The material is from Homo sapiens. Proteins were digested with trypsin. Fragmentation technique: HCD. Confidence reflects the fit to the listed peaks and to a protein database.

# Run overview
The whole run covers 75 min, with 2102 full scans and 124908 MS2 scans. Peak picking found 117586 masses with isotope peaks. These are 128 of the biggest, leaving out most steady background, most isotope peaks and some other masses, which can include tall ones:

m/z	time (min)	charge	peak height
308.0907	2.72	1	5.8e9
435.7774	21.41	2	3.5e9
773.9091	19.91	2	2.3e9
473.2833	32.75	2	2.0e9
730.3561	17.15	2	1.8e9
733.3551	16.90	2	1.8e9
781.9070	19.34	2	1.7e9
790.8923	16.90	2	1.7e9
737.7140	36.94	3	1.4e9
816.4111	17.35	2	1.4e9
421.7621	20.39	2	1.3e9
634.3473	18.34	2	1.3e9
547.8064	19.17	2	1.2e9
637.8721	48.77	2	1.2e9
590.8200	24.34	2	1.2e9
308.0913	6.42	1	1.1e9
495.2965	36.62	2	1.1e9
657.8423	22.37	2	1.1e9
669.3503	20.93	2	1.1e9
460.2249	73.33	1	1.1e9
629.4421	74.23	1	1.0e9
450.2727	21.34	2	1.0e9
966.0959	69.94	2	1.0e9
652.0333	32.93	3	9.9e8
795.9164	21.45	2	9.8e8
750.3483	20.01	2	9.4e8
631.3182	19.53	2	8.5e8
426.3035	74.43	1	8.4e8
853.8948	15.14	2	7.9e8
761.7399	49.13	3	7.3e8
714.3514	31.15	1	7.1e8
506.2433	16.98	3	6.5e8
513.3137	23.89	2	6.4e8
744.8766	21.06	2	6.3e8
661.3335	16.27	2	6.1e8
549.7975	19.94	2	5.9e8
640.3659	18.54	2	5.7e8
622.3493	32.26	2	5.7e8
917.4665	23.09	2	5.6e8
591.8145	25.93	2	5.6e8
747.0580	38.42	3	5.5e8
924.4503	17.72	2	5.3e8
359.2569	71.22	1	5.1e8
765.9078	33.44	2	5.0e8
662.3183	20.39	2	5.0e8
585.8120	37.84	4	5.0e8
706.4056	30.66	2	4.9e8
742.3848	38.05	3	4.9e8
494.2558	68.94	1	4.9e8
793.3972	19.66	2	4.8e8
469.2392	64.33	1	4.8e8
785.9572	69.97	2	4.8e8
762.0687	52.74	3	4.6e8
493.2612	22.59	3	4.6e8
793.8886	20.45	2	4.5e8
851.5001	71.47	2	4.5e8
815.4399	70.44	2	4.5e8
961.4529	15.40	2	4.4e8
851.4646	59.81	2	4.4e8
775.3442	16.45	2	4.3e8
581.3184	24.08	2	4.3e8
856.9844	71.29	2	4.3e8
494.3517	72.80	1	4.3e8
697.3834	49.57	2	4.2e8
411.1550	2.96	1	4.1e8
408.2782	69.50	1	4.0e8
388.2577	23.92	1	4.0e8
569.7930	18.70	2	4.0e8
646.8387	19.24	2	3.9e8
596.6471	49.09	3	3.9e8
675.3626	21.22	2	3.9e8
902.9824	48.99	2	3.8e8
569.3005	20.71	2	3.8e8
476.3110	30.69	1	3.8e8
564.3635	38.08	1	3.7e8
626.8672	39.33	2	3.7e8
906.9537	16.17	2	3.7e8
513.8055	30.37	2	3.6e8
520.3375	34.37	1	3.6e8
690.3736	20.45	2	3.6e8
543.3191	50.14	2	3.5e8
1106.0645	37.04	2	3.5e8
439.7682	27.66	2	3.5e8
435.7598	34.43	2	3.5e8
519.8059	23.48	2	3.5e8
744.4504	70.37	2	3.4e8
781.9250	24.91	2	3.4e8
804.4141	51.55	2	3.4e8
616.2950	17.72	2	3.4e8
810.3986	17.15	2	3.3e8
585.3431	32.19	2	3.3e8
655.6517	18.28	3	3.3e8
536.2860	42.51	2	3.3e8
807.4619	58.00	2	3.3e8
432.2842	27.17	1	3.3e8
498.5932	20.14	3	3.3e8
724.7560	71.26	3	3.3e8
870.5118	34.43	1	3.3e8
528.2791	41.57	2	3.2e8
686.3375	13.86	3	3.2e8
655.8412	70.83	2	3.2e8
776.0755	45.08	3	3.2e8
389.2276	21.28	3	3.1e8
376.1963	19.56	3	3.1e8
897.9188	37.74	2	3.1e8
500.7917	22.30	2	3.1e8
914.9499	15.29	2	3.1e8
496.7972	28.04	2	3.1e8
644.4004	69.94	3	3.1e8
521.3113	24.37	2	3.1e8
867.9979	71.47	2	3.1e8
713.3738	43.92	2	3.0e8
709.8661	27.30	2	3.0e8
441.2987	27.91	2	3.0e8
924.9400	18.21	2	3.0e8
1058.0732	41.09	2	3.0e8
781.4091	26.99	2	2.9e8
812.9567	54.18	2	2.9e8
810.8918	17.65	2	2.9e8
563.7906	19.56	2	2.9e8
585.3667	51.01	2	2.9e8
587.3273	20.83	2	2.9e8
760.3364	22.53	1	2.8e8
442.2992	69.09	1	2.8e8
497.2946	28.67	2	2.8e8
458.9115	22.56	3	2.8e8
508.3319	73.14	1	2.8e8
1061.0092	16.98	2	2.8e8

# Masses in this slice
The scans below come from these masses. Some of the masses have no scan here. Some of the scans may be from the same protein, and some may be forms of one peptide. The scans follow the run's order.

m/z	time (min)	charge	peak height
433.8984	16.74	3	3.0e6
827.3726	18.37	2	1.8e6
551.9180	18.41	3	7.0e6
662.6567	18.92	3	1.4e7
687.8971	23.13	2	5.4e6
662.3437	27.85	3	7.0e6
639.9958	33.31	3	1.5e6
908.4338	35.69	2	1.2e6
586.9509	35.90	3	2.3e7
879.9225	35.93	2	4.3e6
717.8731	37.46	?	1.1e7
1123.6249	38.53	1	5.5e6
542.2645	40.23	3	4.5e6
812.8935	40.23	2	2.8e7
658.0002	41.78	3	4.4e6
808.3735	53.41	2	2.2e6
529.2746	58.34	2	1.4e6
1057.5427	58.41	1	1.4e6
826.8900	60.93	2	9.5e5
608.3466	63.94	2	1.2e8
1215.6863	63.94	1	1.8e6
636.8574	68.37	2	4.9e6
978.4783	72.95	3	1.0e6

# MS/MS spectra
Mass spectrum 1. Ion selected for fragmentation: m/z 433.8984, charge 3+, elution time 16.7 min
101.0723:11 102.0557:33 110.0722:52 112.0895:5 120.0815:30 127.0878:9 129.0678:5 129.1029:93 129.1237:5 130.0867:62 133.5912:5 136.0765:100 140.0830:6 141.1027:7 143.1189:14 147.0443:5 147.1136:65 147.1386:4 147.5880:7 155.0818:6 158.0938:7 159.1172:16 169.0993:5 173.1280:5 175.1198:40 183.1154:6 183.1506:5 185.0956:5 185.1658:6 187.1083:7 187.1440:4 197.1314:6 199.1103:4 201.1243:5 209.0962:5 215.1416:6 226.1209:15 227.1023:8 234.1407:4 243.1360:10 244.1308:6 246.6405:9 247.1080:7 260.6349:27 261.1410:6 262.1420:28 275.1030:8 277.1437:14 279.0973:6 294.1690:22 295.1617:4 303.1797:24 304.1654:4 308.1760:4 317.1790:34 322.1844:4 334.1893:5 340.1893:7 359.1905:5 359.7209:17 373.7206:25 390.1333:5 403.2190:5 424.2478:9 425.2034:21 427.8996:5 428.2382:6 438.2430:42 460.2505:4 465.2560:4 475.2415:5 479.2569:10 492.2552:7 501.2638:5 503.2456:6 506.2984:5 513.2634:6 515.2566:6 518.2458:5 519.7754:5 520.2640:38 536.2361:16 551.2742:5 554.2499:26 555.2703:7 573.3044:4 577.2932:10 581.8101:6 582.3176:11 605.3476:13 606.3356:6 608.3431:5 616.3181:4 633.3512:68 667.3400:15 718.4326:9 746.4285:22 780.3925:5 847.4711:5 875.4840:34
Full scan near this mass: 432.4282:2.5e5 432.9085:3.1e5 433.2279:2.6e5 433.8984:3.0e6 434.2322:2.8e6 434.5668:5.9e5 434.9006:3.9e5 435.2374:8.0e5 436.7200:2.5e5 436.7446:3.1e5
Candidate sequences: {"HRPELIEYDK": 0.99}
Protein: Alpha-actinin-4 (ACTN4, O43707)
Ion assignments: 102.0557 -> E immonium, 110.0722 -> H immonium, 129.1029 -> y1-H2O, 130.0867 -> y1-NH3, 136.0765 -> Y immonium, 147.1136 -> y1, 147.5880 -> b2^2+, 187.1083 -> b3-H2O^2+, 199.1103 -> internal PE-CO, 215.1416 -> internal EL-CO, 227.1023 -> internal PE, 243.1360 -> internal EL, 244.1308 -> y2-H2O, 260.6349 -> b4^2+, 262.1420 -> y2, 277.1437 -> b2-NH3, 279.0973 -> internal YD, 294.1690 -> b2, 308.1760 -> b5-H2O^2+, 317.1790 -> b5^2+, 340.1893 -> internal PEL, 373.7206 -> b6^2+, 425.2034 -> y3, 427.8996 -> p-H2O^3+, 428.2382 -> p-H2O^3+ iso1, 438.2430 -> b7^2+, 503.2456 -> b4-NH3, 519.7754 -> b8^2+, 520.2640 -> b4, 536.2361 -> y4-H2O, 554.2499 -> y4, 573.3044 -> y9-NH3^2+, 577.2932 -> b9^2+, 581.8101 -> y9^2+, 582.3176 -> internal PELIE, 616.3181 -> b5-NH3, 633.3512 -> b5, 667.3400 -> y5, 746.4285 -> b6, 875.4840 -> b7

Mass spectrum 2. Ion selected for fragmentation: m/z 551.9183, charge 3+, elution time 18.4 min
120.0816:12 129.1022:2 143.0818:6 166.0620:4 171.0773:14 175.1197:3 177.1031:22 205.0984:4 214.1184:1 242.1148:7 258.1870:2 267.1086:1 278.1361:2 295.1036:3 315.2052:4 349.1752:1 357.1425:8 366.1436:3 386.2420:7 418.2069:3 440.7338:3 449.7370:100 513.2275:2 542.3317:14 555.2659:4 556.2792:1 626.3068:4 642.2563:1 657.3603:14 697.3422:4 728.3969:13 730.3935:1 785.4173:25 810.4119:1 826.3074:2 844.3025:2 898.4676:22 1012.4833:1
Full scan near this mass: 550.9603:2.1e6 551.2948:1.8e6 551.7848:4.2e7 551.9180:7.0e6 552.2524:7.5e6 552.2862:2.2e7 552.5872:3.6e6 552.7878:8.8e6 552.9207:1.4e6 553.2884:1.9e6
Candidate sequences: {"[Formyl]-HEAFESDLAAHQDR": 0.75}
Protein: Alpha-actinin-4 (ACTN4, O43707) (or a close relative), if the peptide is right
Ion assignments: 120.0816 -> F immonium, 166.0620 -> b1, 175.1197 -> y1, 267.1086 -> a2, 278.1361 -> y4^2+, 295.1036 -> b2, 349.1752 -> y6^2+, 366.1436 -> b3, 418.2069 -> y3, 555.2659 -> y4, 626.3068 -> y5, 642.2563 -> b5, 697.3422 -> y6, 826.3074 -> b7-H2O, 844.3025 -> b7, 1012.4833 -> y9

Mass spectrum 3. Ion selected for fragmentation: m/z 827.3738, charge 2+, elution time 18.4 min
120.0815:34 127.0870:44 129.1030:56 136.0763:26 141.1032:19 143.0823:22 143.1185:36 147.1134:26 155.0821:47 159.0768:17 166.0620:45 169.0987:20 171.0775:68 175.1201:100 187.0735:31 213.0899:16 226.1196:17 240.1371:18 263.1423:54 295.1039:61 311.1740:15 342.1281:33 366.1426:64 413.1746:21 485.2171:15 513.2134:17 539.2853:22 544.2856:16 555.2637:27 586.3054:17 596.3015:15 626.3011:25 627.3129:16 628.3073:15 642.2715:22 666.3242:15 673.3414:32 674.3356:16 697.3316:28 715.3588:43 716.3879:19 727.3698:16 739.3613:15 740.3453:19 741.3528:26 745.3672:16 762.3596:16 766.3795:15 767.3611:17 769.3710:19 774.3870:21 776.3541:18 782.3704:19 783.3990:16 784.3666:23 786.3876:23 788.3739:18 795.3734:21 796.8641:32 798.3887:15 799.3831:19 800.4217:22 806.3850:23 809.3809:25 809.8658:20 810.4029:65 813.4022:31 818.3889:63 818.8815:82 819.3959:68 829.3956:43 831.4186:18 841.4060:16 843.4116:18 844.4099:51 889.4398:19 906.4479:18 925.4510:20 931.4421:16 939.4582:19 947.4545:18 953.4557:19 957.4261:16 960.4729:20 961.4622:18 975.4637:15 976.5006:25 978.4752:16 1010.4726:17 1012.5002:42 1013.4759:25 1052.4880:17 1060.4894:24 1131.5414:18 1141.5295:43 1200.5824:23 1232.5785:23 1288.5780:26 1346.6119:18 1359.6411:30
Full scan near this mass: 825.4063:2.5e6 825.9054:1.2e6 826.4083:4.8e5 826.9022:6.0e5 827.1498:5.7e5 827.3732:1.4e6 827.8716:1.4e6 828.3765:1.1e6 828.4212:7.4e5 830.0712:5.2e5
Candidate sequences: {"[Formyl]-HEAFESDLAAHQDR": 0.90}
Protein: Alpha-actinin-4 (ACTN4, O43707) (or a close relative)
Ion assignments: 120.0815 -> F immonium, 166.0620 -> b1, 175.1201 -> y1, 295.1039 -> b2, 366.1426 -> b3, 485.2171 -> a4, 513.2134 -> b4, 555.2637 -> y4, 626.3011 -> y5, 697.3316 -> y6, 925.4510 -> y8, 1012.5002 -> y9, 1141.5295 -> y10, 1288.5780 -> y11, 1359.6411 -> y12

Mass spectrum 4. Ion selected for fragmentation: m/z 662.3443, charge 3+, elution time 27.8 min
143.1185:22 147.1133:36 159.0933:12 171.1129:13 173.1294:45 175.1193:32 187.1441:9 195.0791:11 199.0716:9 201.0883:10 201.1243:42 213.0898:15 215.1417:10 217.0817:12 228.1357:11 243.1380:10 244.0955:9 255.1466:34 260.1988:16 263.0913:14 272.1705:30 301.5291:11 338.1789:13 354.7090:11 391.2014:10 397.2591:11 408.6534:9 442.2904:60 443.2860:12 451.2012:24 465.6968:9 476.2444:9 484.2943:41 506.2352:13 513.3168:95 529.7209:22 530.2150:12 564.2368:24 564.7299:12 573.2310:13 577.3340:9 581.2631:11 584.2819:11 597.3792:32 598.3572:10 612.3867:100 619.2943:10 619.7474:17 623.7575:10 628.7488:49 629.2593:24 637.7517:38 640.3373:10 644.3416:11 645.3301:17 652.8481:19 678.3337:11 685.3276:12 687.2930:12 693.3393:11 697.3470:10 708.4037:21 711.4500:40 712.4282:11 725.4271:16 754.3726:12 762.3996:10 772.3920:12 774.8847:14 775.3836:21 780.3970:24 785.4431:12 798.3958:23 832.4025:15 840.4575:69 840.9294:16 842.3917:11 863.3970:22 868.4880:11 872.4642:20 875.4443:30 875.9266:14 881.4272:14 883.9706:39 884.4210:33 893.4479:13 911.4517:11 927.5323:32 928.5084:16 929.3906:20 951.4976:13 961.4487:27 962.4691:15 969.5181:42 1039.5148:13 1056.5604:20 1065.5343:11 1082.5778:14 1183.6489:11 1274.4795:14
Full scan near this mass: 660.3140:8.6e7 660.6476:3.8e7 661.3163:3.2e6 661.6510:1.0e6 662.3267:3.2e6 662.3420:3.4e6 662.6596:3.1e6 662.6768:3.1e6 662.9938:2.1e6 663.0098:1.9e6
Candidate sequences: {"[Carbamidomethyl]-ISIEMNGTLEDQLSHLK": 0.30, "ISIEM[Carbamidomethyl]NGTLEDQLSHLK": 0.25, "ISIE[Carbamidomethyl]MNGTLEDQLSHLK": 0.10}
Too few site-determining ions to place the modification firmly.
Protein: Alpha-actinin-4 (ACTN4, O43707), if the peptide is right
Ion assignments under the best match: 143.1185 -> a1, 147.1133 -> y1, 171.1129 -> b1, 260.1988 -> y2, 354.7090 -> y6-NH3^2+, 397.2591 -> y3, 476.2444 -> y8-H2O^2+, 484.2943 -> y4, 597.3792 -> y5, 708.4037 -> y6-NH3, 725.4271 -> y6, 840.4575 -> y7, 863.3970 -> b15^2+, 911.4517 -> b16-NH3^2+, 951.4976 -> y8-H2O, 969.5181 -> y8, 1082.5778 -> y9, 1183.6489 -> y10

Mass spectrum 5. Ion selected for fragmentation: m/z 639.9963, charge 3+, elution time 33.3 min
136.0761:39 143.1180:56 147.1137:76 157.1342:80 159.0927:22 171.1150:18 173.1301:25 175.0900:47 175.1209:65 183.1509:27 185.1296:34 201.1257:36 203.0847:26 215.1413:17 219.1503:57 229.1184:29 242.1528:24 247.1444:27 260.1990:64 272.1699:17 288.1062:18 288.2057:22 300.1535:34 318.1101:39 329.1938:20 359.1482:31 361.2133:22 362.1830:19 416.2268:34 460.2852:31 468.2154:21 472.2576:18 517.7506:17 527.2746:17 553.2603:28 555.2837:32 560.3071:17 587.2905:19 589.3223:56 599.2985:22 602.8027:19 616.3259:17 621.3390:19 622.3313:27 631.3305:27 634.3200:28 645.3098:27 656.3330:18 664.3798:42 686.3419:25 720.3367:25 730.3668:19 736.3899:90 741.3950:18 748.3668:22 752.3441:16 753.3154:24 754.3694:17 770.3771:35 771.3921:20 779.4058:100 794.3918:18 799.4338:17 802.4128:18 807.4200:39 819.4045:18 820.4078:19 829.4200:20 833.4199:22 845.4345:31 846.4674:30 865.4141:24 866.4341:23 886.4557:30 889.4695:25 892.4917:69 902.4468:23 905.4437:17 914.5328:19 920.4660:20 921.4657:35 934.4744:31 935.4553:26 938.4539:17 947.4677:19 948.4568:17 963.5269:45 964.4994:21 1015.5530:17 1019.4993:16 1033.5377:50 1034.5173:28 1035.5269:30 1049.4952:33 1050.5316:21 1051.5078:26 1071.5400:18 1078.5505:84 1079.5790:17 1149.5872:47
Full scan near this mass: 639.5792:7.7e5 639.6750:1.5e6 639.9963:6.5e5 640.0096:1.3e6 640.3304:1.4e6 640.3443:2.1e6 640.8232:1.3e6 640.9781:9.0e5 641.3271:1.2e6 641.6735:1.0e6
Candidate sequences: {"KDDPVTNLNNAFEVAE[Methyl]K": 0.85}
Protein: Alpha-actinin-4 (ACTN4, O43707)
Ion assignments: 147.1137 -> y1, 361.2133 -> y3, 460.2852 -> y4, 555.2837 -> b5, 589.3223 -> y5, 634.3200 -> p-NH3^3+, 656.3330 -> b6, 736.3899 -> y6, 752.3441 -> b7-H2O, 770.3771 -> b7, 771.3921 -> y14-H2O^2+, 807.4200 -> y7, 829.4200 -> y15-NH3^2+, 866.4341 -> b8-NH3, 886.4557 -> b16^2+, 921.4657 -> y8, 1035.5269 -> y9

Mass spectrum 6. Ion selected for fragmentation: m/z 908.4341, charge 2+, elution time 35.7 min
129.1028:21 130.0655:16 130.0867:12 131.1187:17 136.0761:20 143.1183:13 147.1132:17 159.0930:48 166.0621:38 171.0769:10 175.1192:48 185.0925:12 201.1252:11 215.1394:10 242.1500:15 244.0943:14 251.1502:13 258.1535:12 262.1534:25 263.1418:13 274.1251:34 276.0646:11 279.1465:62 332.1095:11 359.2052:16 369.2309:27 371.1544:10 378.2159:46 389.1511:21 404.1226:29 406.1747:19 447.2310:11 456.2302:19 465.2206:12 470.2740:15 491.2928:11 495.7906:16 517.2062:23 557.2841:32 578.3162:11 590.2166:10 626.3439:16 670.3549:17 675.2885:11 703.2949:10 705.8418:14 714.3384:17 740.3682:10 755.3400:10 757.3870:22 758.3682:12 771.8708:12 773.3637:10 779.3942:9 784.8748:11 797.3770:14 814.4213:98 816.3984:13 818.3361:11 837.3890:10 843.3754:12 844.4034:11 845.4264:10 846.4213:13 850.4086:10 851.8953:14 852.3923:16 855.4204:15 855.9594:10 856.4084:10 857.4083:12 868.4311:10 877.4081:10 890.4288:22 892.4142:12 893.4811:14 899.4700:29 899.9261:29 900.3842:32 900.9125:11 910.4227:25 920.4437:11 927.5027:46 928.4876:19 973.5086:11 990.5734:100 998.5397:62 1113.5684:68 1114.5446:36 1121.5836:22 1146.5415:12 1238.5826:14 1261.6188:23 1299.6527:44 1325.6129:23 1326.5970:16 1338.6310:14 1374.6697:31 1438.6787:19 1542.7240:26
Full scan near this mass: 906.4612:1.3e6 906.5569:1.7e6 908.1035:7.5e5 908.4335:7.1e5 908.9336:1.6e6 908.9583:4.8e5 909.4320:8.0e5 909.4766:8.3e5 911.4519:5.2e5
Candidate sequences: {"IC[Carbamidomethyl]DQWDALGSLTH[Carbamidomethyl]SR": 0.90}
Protein: Alpha-actinin-4 (ACTN4, O43707)
Ion assignments: 159.0930 -> W immonium, 175.1192 -> y1, 242.1500 -> internal ALG, 262.1534 -> y2, 274.1251 -> b2, 389.1511 -> b3, 404.1226 -> internal C[Carbamidomethyl]DQ, 456.2302 -> y3, 517.2062 -> b4, 557.2841 -> y4, 670.3549 -> y5, 703.2949 -> b5, 705.8418 -> y12-NH3^2+, 740.3682 -> y6-NH3, 757.3870 -> y6, 771.8708 -> y13^2+, 797.3770 -> y7-NH3, 814.4213 -> y7, 843.3754 -> y14-NH3^2+, 851.8953 -> y14^2+, 852.3923 -> y14^2+ iso1, 899.9261 -> p-NH3^2+, 927.5027 -> y8, 998.5397 -> y9, 1113.5684 -> y10, 1299.6527 -> y11, 1542.7240 -> y13

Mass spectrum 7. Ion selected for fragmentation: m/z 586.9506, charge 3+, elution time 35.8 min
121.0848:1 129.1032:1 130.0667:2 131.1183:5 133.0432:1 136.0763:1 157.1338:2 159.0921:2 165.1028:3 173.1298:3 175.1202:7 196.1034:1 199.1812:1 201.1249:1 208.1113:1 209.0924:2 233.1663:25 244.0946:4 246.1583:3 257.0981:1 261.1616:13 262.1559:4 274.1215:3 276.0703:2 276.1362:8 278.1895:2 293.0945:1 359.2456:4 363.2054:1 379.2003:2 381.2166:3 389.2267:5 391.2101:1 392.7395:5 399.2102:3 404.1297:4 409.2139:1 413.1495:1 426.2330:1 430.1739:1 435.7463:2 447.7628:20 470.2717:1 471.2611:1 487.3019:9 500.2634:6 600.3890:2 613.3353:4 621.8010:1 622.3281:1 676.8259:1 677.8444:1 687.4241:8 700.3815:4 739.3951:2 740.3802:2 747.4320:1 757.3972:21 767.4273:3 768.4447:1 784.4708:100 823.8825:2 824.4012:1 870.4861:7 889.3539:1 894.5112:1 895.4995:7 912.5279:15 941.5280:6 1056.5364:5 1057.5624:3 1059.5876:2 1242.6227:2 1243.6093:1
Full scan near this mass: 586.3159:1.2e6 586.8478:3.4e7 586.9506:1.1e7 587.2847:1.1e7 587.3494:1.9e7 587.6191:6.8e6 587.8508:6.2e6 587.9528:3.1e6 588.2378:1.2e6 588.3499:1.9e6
Relative to scan 6, the neutral mass is about 57.02 Da lighter. The peaks in common include scan 6's b2, y1 and y2. Shifted by that mass: that scan's y3 to 399.2102, y4 to 500.2634, y5 to 613.3353, y7 to 757.3972, y8 to 870.4861.
Candidate sequences: {"IC[Carbamidomethyl]DQWDALGSLTHSR": 0.99}
Protein: Alpha-actinin-4 (ACTN4, O43707)
Ion assignments: 133.0432 -> C(cam) immonium, 159.0921 -> W immonium, 175.1202 -> y1, 262.1559 -> y2, 274.1215 -> b2, 379.2003 -> y7^2+, 399.2102 -> y3, 430.1739 -> internal DQW, 435.7463 -> y8^2+, 471.2611 -> y9^2+, 500.2634 -> y4, 613.3353 -> y5, 676.8259 -> y12-H2O^2+, 700.3815 -> y6, 739.3951 -> y7-H2O, 740.3802 -> y7-NH3, 757.3972 -> y7, 870.4861 -> y8, 889.3539 -> b7, 941.5280 -> y9, 1056.5364 -> y10, 1242.6227 -> y11

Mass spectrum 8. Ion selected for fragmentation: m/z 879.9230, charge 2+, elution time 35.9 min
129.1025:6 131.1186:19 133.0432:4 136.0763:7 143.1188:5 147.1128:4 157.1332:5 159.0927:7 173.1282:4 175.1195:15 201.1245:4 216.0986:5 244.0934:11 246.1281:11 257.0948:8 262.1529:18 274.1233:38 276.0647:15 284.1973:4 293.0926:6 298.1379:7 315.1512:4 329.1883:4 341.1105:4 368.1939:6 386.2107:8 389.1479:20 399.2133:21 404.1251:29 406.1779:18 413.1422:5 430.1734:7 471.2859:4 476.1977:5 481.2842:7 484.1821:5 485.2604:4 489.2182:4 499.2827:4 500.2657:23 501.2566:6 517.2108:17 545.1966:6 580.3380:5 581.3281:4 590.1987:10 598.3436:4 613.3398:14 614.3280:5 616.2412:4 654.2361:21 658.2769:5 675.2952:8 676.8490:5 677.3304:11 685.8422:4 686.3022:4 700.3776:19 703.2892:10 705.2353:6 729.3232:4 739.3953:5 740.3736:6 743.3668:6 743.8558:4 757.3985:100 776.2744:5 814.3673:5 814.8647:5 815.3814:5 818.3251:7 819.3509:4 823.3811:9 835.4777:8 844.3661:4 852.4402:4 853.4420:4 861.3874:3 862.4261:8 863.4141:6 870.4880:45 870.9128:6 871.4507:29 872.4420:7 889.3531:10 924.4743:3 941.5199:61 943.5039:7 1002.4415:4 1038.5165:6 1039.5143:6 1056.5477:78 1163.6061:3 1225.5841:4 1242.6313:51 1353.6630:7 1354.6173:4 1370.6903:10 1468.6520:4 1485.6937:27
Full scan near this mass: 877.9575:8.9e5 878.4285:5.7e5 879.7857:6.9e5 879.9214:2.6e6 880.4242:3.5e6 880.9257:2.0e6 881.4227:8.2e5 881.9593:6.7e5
The same neutral mass as scan 7, at another charge and at about the same time. Recurring here: that scan's y4, y5, y6, y7, y8, y9, y10 and y11.
Candidate sequences: {"IC[Carbamidomethyl]DQWDALGSLTHSR": 0.99}
Protein: Alpha-actinin-4 (ACTN4, O43707)
Ion assignments: 133.0432 -> C(cam) immonium, 159.0927 -> W immonium, 173.1282 -> internal SL-CO, 175.1195 -> y1, 201.1245 -> internal SL, 216.0986 -> internal DQ-CO, 244.0934 -> internal DQ, 246.1281 -> a2, 262.1529 -> y2, 274.1233 -> b2, 276.0647 -> internal C[Carbamidomethyl]D, 389.1479 -> b3, 399.2133 -> y3, 404.1251 -> internal C[Carbamidomethyl]DQ, 430.1734 -> internal DQW, 489.2182 -> a4, 500.2657 -> y4, 517.2108 -> b4, 613.3398 -> y5, 675.2952 -> a5, 676.8490 -> y12-H2O^2+, 677.3304 -> y12-NH3^2+, 685.8422 -> y12^2+, 700.3776 -> y6, 703.2892 -> b5, 739.3953 -> y7-H2O, 740.3736 -> y7-NH3, 743.3668 -> y13^2+, 757.3985 -> y7, 814.3673 -> y14-H2O^2+, 814.8647 -> y14-NH3^2+, 818.3251 -> b6, 823.3811 -> y14^2+, 870.4880 -> y8, 870.9128 -> p-H2O^2+, 889.3531 -> b7, 941.5199 -> y9, 1002.4415 -> b8, 1039.5143 -> y10-NH3, 1056.5477 -> y10, 1225.5841 -> y11-NH3, 1242.6313 -> y11, 1353.6630 -> y12-NH3, 1370.6903 -> y12, 1485.6937 -> y13

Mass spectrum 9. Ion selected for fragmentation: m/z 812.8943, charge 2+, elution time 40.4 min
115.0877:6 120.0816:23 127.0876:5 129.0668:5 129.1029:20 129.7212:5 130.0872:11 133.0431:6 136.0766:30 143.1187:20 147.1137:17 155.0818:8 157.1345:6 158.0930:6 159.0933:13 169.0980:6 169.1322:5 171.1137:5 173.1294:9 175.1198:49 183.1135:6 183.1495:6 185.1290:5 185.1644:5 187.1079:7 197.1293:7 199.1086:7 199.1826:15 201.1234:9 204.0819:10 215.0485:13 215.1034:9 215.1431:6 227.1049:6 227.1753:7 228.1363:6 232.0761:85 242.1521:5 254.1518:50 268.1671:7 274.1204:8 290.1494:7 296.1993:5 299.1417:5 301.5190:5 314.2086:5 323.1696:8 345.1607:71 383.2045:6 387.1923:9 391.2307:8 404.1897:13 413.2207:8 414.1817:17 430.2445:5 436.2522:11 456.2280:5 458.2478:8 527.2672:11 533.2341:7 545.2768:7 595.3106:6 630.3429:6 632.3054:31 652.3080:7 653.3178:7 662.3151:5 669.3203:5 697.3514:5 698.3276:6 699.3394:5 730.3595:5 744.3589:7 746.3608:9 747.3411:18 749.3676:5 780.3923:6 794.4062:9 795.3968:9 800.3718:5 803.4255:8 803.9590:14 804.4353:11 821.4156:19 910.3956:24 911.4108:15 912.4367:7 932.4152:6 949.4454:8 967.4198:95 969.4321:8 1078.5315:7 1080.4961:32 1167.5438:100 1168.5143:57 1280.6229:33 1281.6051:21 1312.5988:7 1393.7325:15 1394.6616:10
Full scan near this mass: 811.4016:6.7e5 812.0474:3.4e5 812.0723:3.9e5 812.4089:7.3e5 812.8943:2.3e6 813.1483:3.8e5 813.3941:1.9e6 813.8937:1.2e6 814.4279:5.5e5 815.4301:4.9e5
Candidate sequences: {"AC[Carbamidomethyl]LISLGYDVENDR": 0.99}
Protein: Alpha-actinin-4 (ACTN4, O43707)
Ion assignments: 133.0431 -> C(cam) immonium, 136.0766 -> Y immonium, 143.1187 -> internal LG-CO, 158.0930 -> y1-NH3, 171.1137 -> internal LG, 173.1294 -> internal IS-CO, 175.1198 -> y1, 183.1135 -> internal IS-H2O, 187.1079 -> internal DV-CO, 199.1826 -> internal LI-CO, 201.1234 -> internal IS, 204.0819 -> a2, 215.1034 -> internal DV, 227.1753 -> internal LI, 232.0761 -> b2, 290.1494 -> y2, 296.1993 -> internal LIS-H2O, 314.2086 -> internal LIS, 345.1607 -> b3, 404.1897 -> y3, 458.2478 -> b4, 527.2672 -> b5-H2O, 533.2341 -> y4, 545.2768 -> b5, 632.3054 -> y5, 697.3514 -> y12^2+, 747.3411 -> y6, 910.3956 -> y7, 967.4198 -> y8, 1080.4961 -> y9, 1167.5438 -> y10, 1280.6229 -> y11

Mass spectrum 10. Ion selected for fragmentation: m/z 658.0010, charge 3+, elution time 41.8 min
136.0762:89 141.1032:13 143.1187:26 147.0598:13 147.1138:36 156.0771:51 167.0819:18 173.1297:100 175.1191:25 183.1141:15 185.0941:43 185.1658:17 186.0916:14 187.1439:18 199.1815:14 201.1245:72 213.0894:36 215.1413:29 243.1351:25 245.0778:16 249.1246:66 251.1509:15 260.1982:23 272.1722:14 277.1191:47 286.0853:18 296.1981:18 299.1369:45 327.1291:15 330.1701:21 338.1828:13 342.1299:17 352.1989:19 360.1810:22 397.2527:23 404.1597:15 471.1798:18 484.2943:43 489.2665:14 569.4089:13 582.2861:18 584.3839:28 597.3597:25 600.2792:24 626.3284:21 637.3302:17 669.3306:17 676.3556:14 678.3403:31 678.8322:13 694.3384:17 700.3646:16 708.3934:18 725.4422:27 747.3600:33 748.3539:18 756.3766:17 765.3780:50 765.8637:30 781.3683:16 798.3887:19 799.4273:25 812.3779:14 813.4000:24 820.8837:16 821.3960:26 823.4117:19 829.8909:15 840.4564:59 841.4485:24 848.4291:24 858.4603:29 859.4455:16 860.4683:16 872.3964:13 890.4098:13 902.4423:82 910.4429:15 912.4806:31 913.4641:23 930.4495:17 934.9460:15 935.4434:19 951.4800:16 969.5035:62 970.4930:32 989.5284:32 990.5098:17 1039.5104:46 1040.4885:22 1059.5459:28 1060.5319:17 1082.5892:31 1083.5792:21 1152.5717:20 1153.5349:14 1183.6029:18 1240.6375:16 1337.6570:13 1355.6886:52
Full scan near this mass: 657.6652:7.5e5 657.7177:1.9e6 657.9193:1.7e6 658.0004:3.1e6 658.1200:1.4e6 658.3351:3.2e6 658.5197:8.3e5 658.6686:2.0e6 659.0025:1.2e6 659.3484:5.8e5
Candidate sequences: {"ISIEM[Oxidation]NGT[Formyl]LEDQLSHLK": 0.85}
Protein: Alpha-actinin-4 (ACTN4, O43707)
Ion assignments: 147.1138 -> y1, 173.1297 -> a2, 183.1141 -> b2-H2O, 201.1245 -> b2, 260.1982 -> y2, 296.1981 -> b3-H2O, 330.1701 -> internal SIE, 338.1828 -> internal LSH, 397.2527 -> y3, 484.2943 -> y4, 626.3284 -> y11-NH3^2+, 708.3934 -> y6-NH3, 725.4422 -> y6, 756.3766 -> y13-H2O^2+, 765.3780 -> y13^2+, 820.8837 -> y14-H2O^2+, 829.8909 -> y14^2+, 840.4564 -> y7, 872.3964 -> b8-H2O, 890.4098 -> b8, 951.4800 -> y8-H2O, 969.5035 -> y8, 1082.5892 -> y9

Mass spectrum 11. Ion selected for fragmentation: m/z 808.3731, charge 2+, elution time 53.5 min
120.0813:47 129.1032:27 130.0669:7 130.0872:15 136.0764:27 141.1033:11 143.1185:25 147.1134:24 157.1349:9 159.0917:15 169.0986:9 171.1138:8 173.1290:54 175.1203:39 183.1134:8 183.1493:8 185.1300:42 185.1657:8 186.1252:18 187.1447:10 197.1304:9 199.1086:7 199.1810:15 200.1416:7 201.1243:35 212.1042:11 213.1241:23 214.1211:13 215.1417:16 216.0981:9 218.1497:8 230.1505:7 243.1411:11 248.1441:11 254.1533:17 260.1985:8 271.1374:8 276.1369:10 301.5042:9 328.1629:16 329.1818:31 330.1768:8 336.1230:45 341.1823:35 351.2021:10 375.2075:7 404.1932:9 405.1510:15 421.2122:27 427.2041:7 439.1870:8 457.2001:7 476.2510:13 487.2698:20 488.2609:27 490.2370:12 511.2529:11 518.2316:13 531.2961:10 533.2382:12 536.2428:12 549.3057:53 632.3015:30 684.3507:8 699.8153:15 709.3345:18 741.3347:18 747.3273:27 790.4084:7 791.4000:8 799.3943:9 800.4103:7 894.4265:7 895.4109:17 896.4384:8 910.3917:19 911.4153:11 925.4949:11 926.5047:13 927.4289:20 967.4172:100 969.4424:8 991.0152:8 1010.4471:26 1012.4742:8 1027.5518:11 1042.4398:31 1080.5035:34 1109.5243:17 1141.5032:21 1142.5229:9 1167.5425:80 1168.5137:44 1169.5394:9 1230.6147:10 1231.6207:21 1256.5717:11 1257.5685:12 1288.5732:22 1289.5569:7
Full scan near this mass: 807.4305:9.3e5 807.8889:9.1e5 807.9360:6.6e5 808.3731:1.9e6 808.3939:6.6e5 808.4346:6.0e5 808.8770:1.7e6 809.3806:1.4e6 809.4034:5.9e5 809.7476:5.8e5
Compared with scan 9, this peptide measures about 9.04 Da lighter. Shared peaks include that scan's y3, y4, y5, y6, y7, y8, y9 and y10. Shifted by that mass: scan 9's b3 to 336.1230, b5 to 536.2428.
Candidate sequences: {"AC[Trioxidation]LISLGYDVENDR": 0.85}
Protein: Alpha-actinin-4 (ACTN4, O43707)
Ion assignments: 136.0764 -> Y immonium, 175.1203 -> y1, 336.1230 -> b3, 404.1932 -> y3, 421.2122 -> internal SLGY, 518.2316 -> b5-H2O, 533.2382 -> y4, 536.2428 -> b5, 632.3015 -> y5, 747.3273 -> y6, 910.3917 -> y7, 967.4172 -> y8, 1080.5035 -> y9, 1167.5425 -> y10

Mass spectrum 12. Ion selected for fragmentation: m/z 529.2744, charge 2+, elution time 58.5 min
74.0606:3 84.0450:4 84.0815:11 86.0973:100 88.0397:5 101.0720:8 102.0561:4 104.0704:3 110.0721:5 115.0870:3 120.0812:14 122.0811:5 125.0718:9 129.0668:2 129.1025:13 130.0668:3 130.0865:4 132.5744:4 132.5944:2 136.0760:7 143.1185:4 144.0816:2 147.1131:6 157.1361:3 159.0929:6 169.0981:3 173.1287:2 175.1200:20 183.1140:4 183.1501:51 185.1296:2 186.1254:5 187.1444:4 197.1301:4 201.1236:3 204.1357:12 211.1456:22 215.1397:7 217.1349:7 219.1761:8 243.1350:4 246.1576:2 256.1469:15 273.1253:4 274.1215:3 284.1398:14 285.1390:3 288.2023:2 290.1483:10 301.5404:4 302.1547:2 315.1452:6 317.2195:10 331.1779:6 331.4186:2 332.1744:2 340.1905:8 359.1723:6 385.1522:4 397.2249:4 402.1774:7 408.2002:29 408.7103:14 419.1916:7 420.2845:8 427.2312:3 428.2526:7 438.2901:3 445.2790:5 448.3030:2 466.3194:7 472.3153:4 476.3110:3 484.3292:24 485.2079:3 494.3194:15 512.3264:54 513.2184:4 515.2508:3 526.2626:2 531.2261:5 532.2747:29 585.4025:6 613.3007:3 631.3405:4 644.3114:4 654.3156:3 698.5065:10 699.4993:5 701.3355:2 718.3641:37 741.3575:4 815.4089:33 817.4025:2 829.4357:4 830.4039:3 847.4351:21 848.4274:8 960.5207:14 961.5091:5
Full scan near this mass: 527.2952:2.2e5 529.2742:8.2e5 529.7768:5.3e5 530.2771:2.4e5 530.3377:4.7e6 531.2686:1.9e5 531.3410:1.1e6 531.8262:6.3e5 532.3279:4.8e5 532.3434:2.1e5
Candidate sequences: {"[Formyl]-TIPWLEDR": 0.85}
Protein: Alpha-actinin-4 (ACTN4, O43707)
Ion assignments: 74.0606 -> T immonium, 84.0450 -> E-H2O immonium, 86.0973 -> L/I immonium, 88.0397 -> D immonium, 102.0561 -> a1, 159.0929 -> W immonium, 175.1200 -> y1, 215.1397 -> a2, 243.1350 -> b2, 273.1253 -> y2-NH3, 290.1483 -> y2, 340.1905 -> b3, 397.2249 -> internal IPW, 419.1916 -> y3, 515.2508 -> y4-NH3, 526.2626 -> b4, 532.2747 -> y4, 701.3355 -> y5-NH3, 718.3641 -> y5, 815.4089 -> y6

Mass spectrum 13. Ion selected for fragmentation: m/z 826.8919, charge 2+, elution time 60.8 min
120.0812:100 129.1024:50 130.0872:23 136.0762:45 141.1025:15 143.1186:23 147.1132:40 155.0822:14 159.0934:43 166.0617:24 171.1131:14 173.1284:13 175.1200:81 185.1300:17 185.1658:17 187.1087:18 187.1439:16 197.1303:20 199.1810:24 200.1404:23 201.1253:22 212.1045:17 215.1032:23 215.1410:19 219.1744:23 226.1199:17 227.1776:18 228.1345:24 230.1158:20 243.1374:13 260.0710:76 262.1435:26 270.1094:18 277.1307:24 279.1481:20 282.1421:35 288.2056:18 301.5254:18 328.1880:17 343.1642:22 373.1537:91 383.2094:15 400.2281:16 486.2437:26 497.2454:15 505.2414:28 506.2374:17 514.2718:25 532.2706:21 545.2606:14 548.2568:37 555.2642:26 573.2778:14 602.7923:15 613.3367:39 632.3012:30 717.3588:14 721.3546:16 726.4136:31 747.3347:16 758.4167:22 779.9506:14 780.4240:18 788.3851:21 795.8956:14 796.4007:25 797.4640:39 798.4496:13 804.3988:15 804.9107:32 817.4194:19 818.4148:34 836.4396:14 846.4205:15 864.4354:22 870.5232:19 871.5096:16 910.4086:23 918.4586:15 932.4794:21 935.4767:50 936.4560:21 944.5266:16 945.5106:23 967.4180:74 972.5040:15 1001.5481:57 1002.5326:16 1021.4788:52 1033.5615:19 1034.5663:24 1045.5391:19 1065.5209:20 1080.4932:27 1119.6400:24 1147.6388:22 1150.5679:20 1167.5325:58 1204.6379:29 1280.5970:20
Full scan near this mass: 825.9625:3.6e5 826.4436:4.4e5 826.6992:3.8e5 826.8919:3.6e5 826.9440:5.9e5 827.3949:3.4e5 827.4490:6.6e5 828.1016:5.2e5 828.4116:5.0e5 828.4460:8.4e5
Relative to scan 9, the neutral mass is about 28.00 Da heavier. The peaks in common include scan 9's y1, y5, y6, y7, y8, y9, y10 and y11. Shifted by that mass: scan 9's b2 to 260.0710, b3 to 373.1537, b4 to 486.2437, b5 to 573.2778.
Candidate sequences: {"[Formyl]-AC[Carbamidomethyl]LISLGYDVENDR": 0.90}
Protein: Alpha-actinin-4 (ACTN4, O43707)
Ion assignments: 136.0762 -> Y immonium, 175.1200 -> y1, 260.0710 -> b2, 343.1642 -> internal VEN, 373.1537 -> b3, 486.2437 -> b4, 555.2642 -> b5-H2O, 573.2778 -> b5, 632.3012 -> y5, 747.3347 -> y6, 910.4086 -> y7, 967.4180 -> y8, 1021.4788 -> b9, 1080.4932 -> y9, 1167.5325 -> y10, 1280.5970 -> y11

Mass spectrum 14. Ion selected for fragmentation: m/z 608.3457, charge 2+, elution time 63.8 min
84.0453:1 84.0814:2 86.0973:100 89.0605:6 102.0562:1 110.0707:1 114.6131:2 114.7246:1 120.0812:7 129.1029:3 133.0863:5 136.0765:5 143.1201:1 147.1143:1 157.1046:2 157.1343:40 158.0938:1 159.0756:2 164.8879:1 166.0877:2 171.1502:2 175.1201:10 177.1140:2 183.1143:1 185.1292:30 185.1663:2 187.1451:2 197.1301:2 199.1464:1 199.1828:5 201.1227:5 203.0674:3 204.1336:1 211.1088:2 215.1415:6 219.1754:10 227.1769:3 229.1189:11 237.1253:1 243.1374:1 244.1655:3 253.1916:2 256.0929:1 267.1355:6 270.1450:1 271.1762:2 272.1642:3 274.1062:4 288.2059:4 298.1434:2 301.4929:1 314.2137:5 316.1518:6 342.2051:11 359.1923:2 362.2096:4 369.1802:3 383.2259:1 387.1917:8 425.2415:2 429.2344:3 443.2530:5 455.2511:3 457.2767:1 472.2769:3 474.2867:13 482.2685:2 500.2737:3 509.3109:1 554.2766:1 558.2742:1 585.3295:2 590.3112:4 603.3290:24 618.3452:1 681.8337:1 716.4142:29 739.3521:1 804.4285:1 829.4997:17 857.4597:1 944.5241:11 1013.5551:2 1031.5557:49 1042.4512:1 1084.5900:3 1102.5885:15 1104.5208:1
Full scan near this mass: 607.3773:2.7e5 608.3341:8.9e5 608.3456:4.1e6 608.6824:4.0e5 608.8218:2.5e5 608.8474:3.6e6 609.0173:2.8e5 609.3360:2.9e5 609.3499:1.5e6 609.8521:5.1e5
Candidate sequences: {"LASDLLEWIR": 0.99}
Protein: Alpha-actinin-4 (ACTN4, O43707) (or a close relative)
Ion assignments: 84.0453 -> E-H2O immonium, 86.0973 -> L/I immonium, 102.0562 -> E immonium, 157.1343 -> a2, 158.0938 -> y1-NH3, 159.0756 -> internal AS, 175.1201 -> y1, 185.1292 -> b2, 199.1828 -> internal LL-CO, 201.1227 -> internal DL-CO, 203.0674 -> internal SD, 215.1415 -> internal LE-CO, 227.1769 -> internal LL, 229.1189 -> internal DL, 243.1374 -> internal LE, 244.1655 -> a3, 256.0929 -> internal ASD-H2O, 271.1762 -> y2-NH3, 272.1642 -> b3, 274.1062 -> internal ASD, 288.2059 -> y2, 298.1434 -> internal SDL-H2O, 316.1518 -> internal SDL, 342.2051 -> internal DLL, 359.1923 -> a4, 369.1802 -> b4-H2O, 387.1917 -> b4, 429.2344 -> internal SDLL, 472.2769 -> a5, 474.2867 -> y3, 482.2685 -> b5-H2O, 500.2737 -> b5, 603.3290 -> y4, 716.4142 -> y5, 829.4997 -> y6, 944.5241 -> y7, 1013.5551 -> y8-H2O, 1031.5557 -> y8, 1084.5900 -> y9-H2O, 1102.5885 -> y9

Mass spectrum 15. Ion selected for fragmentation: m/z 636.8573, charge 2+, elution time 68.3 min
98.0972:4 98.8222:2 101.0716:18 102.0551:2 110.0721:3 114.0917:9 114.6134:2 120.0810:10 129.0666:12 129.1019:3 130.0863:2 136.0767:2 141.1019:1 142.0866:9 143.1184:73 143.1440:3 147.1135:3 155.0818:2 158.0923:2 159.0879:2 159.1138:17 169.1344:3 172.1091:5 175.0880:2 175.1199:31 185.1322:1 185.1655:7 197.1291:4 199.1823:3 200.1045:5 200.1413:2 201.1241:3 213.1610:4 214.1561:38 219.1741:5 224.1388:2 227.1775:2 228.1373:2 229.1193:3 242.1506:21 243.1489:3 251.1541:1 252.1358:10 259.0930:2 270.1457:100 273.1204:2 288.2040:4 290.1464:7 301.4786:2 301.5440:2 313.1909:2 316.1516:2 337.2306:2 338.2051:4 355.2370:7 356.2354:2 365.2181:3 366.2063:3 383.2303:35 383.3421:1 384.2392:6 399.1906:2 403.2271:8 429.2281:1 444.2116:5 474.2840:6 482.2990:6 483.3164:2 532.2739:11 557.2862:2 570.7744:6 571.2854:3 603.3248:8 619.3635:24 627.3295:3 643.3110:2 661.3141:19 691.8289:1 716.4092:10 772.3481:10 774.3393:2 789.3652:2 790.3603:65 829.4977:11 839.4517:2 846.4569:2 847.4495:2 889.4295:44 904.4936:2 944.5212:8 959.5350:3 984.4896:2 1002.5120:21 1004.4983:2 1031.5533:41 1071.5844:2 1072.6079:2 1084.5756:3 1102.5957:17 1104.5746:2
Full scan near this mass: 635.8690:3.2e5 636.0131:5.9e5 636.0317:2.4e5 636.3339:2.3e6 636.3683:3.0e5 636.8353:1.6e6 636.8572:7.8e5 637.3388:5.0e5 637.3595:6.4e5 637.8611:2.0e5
Against scan 14, the neutral mass is about 57.02 Da heavier. The peaks in common include scan 14's y2, y3, y4, y5, y6, y7, y8 and y9. Shifted by that mass: that scan's b2 to 242.1506, b4 to 444.2116, b5 to 557.2862.
Candidate sequences: {"[Carbamidomethyl]-LASDLLEWIR": 0.85}
Protein: Alpha-actinin-4 (ACTN4, O43707) (or a close relative)
Ion assignments: 102.0551 -> E immonium, 143.1184 -> a1, 158.0923 -> y1-NH3, 175.1199 -> y1, 214.1561 -> a2, 224.1388 -> b2-H2O, 242.1506 -> b2, 288.2040 -> y2, 316.1516 -> internal SDL, 444.2116 -> b4, 474.2840 -> y3, 557.2862 -> b5, 603.3248 -> y4, 716.4092 -> y5, 829.4977 -> y6, 944.5212 -> y7, 1031.5533 -> y8, 1084.5756 -> y9-H2O, 1102.5957 -> y9

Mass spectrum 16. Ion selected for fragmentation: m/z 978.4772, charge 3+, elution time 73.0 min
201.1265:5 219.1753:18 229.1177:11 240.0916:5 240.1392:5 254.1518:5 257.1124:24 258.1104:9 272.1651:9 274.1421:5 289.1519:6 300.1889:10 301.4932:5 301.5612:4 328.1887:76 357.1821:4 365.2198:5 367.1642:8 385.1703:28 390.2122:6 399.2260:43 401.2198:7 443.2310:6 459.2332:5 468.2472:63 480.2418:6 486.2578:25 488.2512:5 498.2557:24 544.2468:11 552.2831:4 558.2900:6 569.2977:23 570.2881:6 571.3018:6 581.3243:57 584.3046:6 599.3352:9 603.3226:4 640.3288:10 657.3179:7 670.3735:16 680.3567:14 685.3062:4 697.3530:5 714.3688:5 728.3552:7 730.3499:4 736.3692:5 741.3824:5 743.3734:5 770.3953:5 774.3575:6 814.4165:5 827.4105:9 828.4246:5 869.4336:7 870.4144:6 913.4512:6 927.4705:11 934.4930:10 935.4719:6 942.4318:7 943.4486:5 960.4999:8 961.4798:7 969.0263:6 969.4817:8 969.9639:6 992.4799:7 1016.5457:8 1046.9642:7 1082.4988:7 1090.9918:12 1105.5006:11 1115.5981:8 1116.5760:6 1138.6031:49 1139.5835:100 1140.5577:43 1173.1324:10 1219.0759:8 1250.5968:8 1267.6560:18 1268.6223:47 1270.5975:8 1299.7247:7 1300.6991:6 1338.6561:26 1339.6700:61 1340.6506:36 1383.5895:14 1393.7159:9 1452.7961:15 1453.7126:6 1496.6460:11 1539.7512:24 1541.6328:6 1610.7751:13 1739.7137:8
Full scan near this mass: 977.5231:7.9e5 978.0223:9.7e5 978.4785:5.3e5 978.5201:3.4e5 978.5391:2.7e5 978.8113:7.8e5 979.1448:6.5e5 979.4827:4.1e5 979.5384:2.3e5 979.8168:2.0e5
Candidate sequences: {"[Formyl]-VEQIAAIAQELNELDYYDSHNVNTR": 0.75}
Protein: Alpha-actinin-4 (ACTN4, O43707), if the peptide is right
Ion assignments: 229.1177 -> a2, 257.1124 -> b2, 367.1642 -> b3-H2O, 385.1703 -> b3, 390.2122 -> y3, 480.2418 -> b4-H2O, 498.2557 -> b4, 544.2468 -> y9-H2O^2+, 569.2977 -> b5, 603.3226 -> y5, 640.3288 -> b6, 827.4105 -> y7, 934.4930 -> b9-H2O, 935.4719 -> b9-NH3, 942.4318 -> y8, 1046.9642 -> y17-NH3^2+, 1090.9918 -> y18^2+, 1105.5006 -> y9, 1383.5895 -> y11

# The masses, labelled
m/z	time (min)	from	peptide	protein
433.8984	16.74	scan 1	HRPELIEYDK	ACTN4
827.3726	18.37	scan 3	[Formyl]-HEAFESDLAAHQDR	ACTN4 (or a close relative)
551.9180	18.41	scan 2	[Formyl]-HEAFESDLAAHQDR (uncertain)	ACTN4 (or a close relative), if the peptide is right
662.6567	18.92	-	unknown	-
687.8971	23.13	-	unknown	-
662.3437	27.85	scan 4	[Carbamidomethyl]-ISIEMNGTLEDQLSHLK (only a guess)	ACTN4, if the peptide is right
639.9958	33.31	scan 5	KDDPVTNLNNAFEVAE[Methyl]K	ACTN4
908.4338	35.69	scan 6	IC[Carbamidomethyl]DQWDALGSLTH[Carbamidomethyl]SR	ACTN4
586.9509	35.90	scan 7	IC[Carbamidomethyl]DQWDALGSLTHSR	ACTN4
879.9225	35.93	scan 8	IC[Carbamidomethyl]DQWDALGSLTHSR	ACTN4
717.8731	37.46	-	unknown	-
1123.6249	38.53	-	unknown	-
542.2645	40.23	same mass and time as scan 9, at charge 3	AC[Carbamidomethyl]LISLGYDVENDR	ACTN4
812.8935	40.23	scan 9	AC[Carbamidomethyl]LISLGYDVENDR	ACTN4
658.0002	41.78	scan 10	ISIEM[Oxidation]NGT[Formyl]LEDQLSHLK	ACTN4
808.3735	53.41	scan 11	AC[Trioxidation]LISLGYDVENDR	ACTN4
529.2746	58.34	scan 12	[Formyl]-TIPWLEDR	ACTN4
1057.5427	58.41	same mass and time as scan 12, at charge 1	[Formyl]-TIPWLEDR	ACTN4
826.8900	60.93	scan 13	[Formyl]-AC[Carbamidomethyl]LISLGYDVENDR	ACTN4
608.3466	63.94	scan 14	LASDLLEWIR	ACTN4 (or a close relative)
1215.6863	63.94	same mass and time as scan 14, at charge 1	LASDLLEWIR	ACTN4 (or a close relative)
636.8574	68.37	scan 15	[Carbamidomethyl]-LASDLLEWIR	ACTN4 (or a close relative)
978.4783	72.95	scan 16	[Formyl]-VEQIAAIAQELNELDYYDSHNVNTR (uncertain)	ACTN4, if the peptide is right

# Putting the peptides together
- Scans 1, 3, 5, 6, 7, 8, 9, 10, 11, 12, 13, 14 and 15: 8 peptides of Alpha-actinin-4 (ACTN4, O43707). These scans cover residues 205-214, 217-233, 301-310, 312-319, 456-469, 498-512, 675-691 and 792-805 of its 911 residues. 2 of the peptides could also come from a close relative. Scans 2, 4 and 16 may belong here too.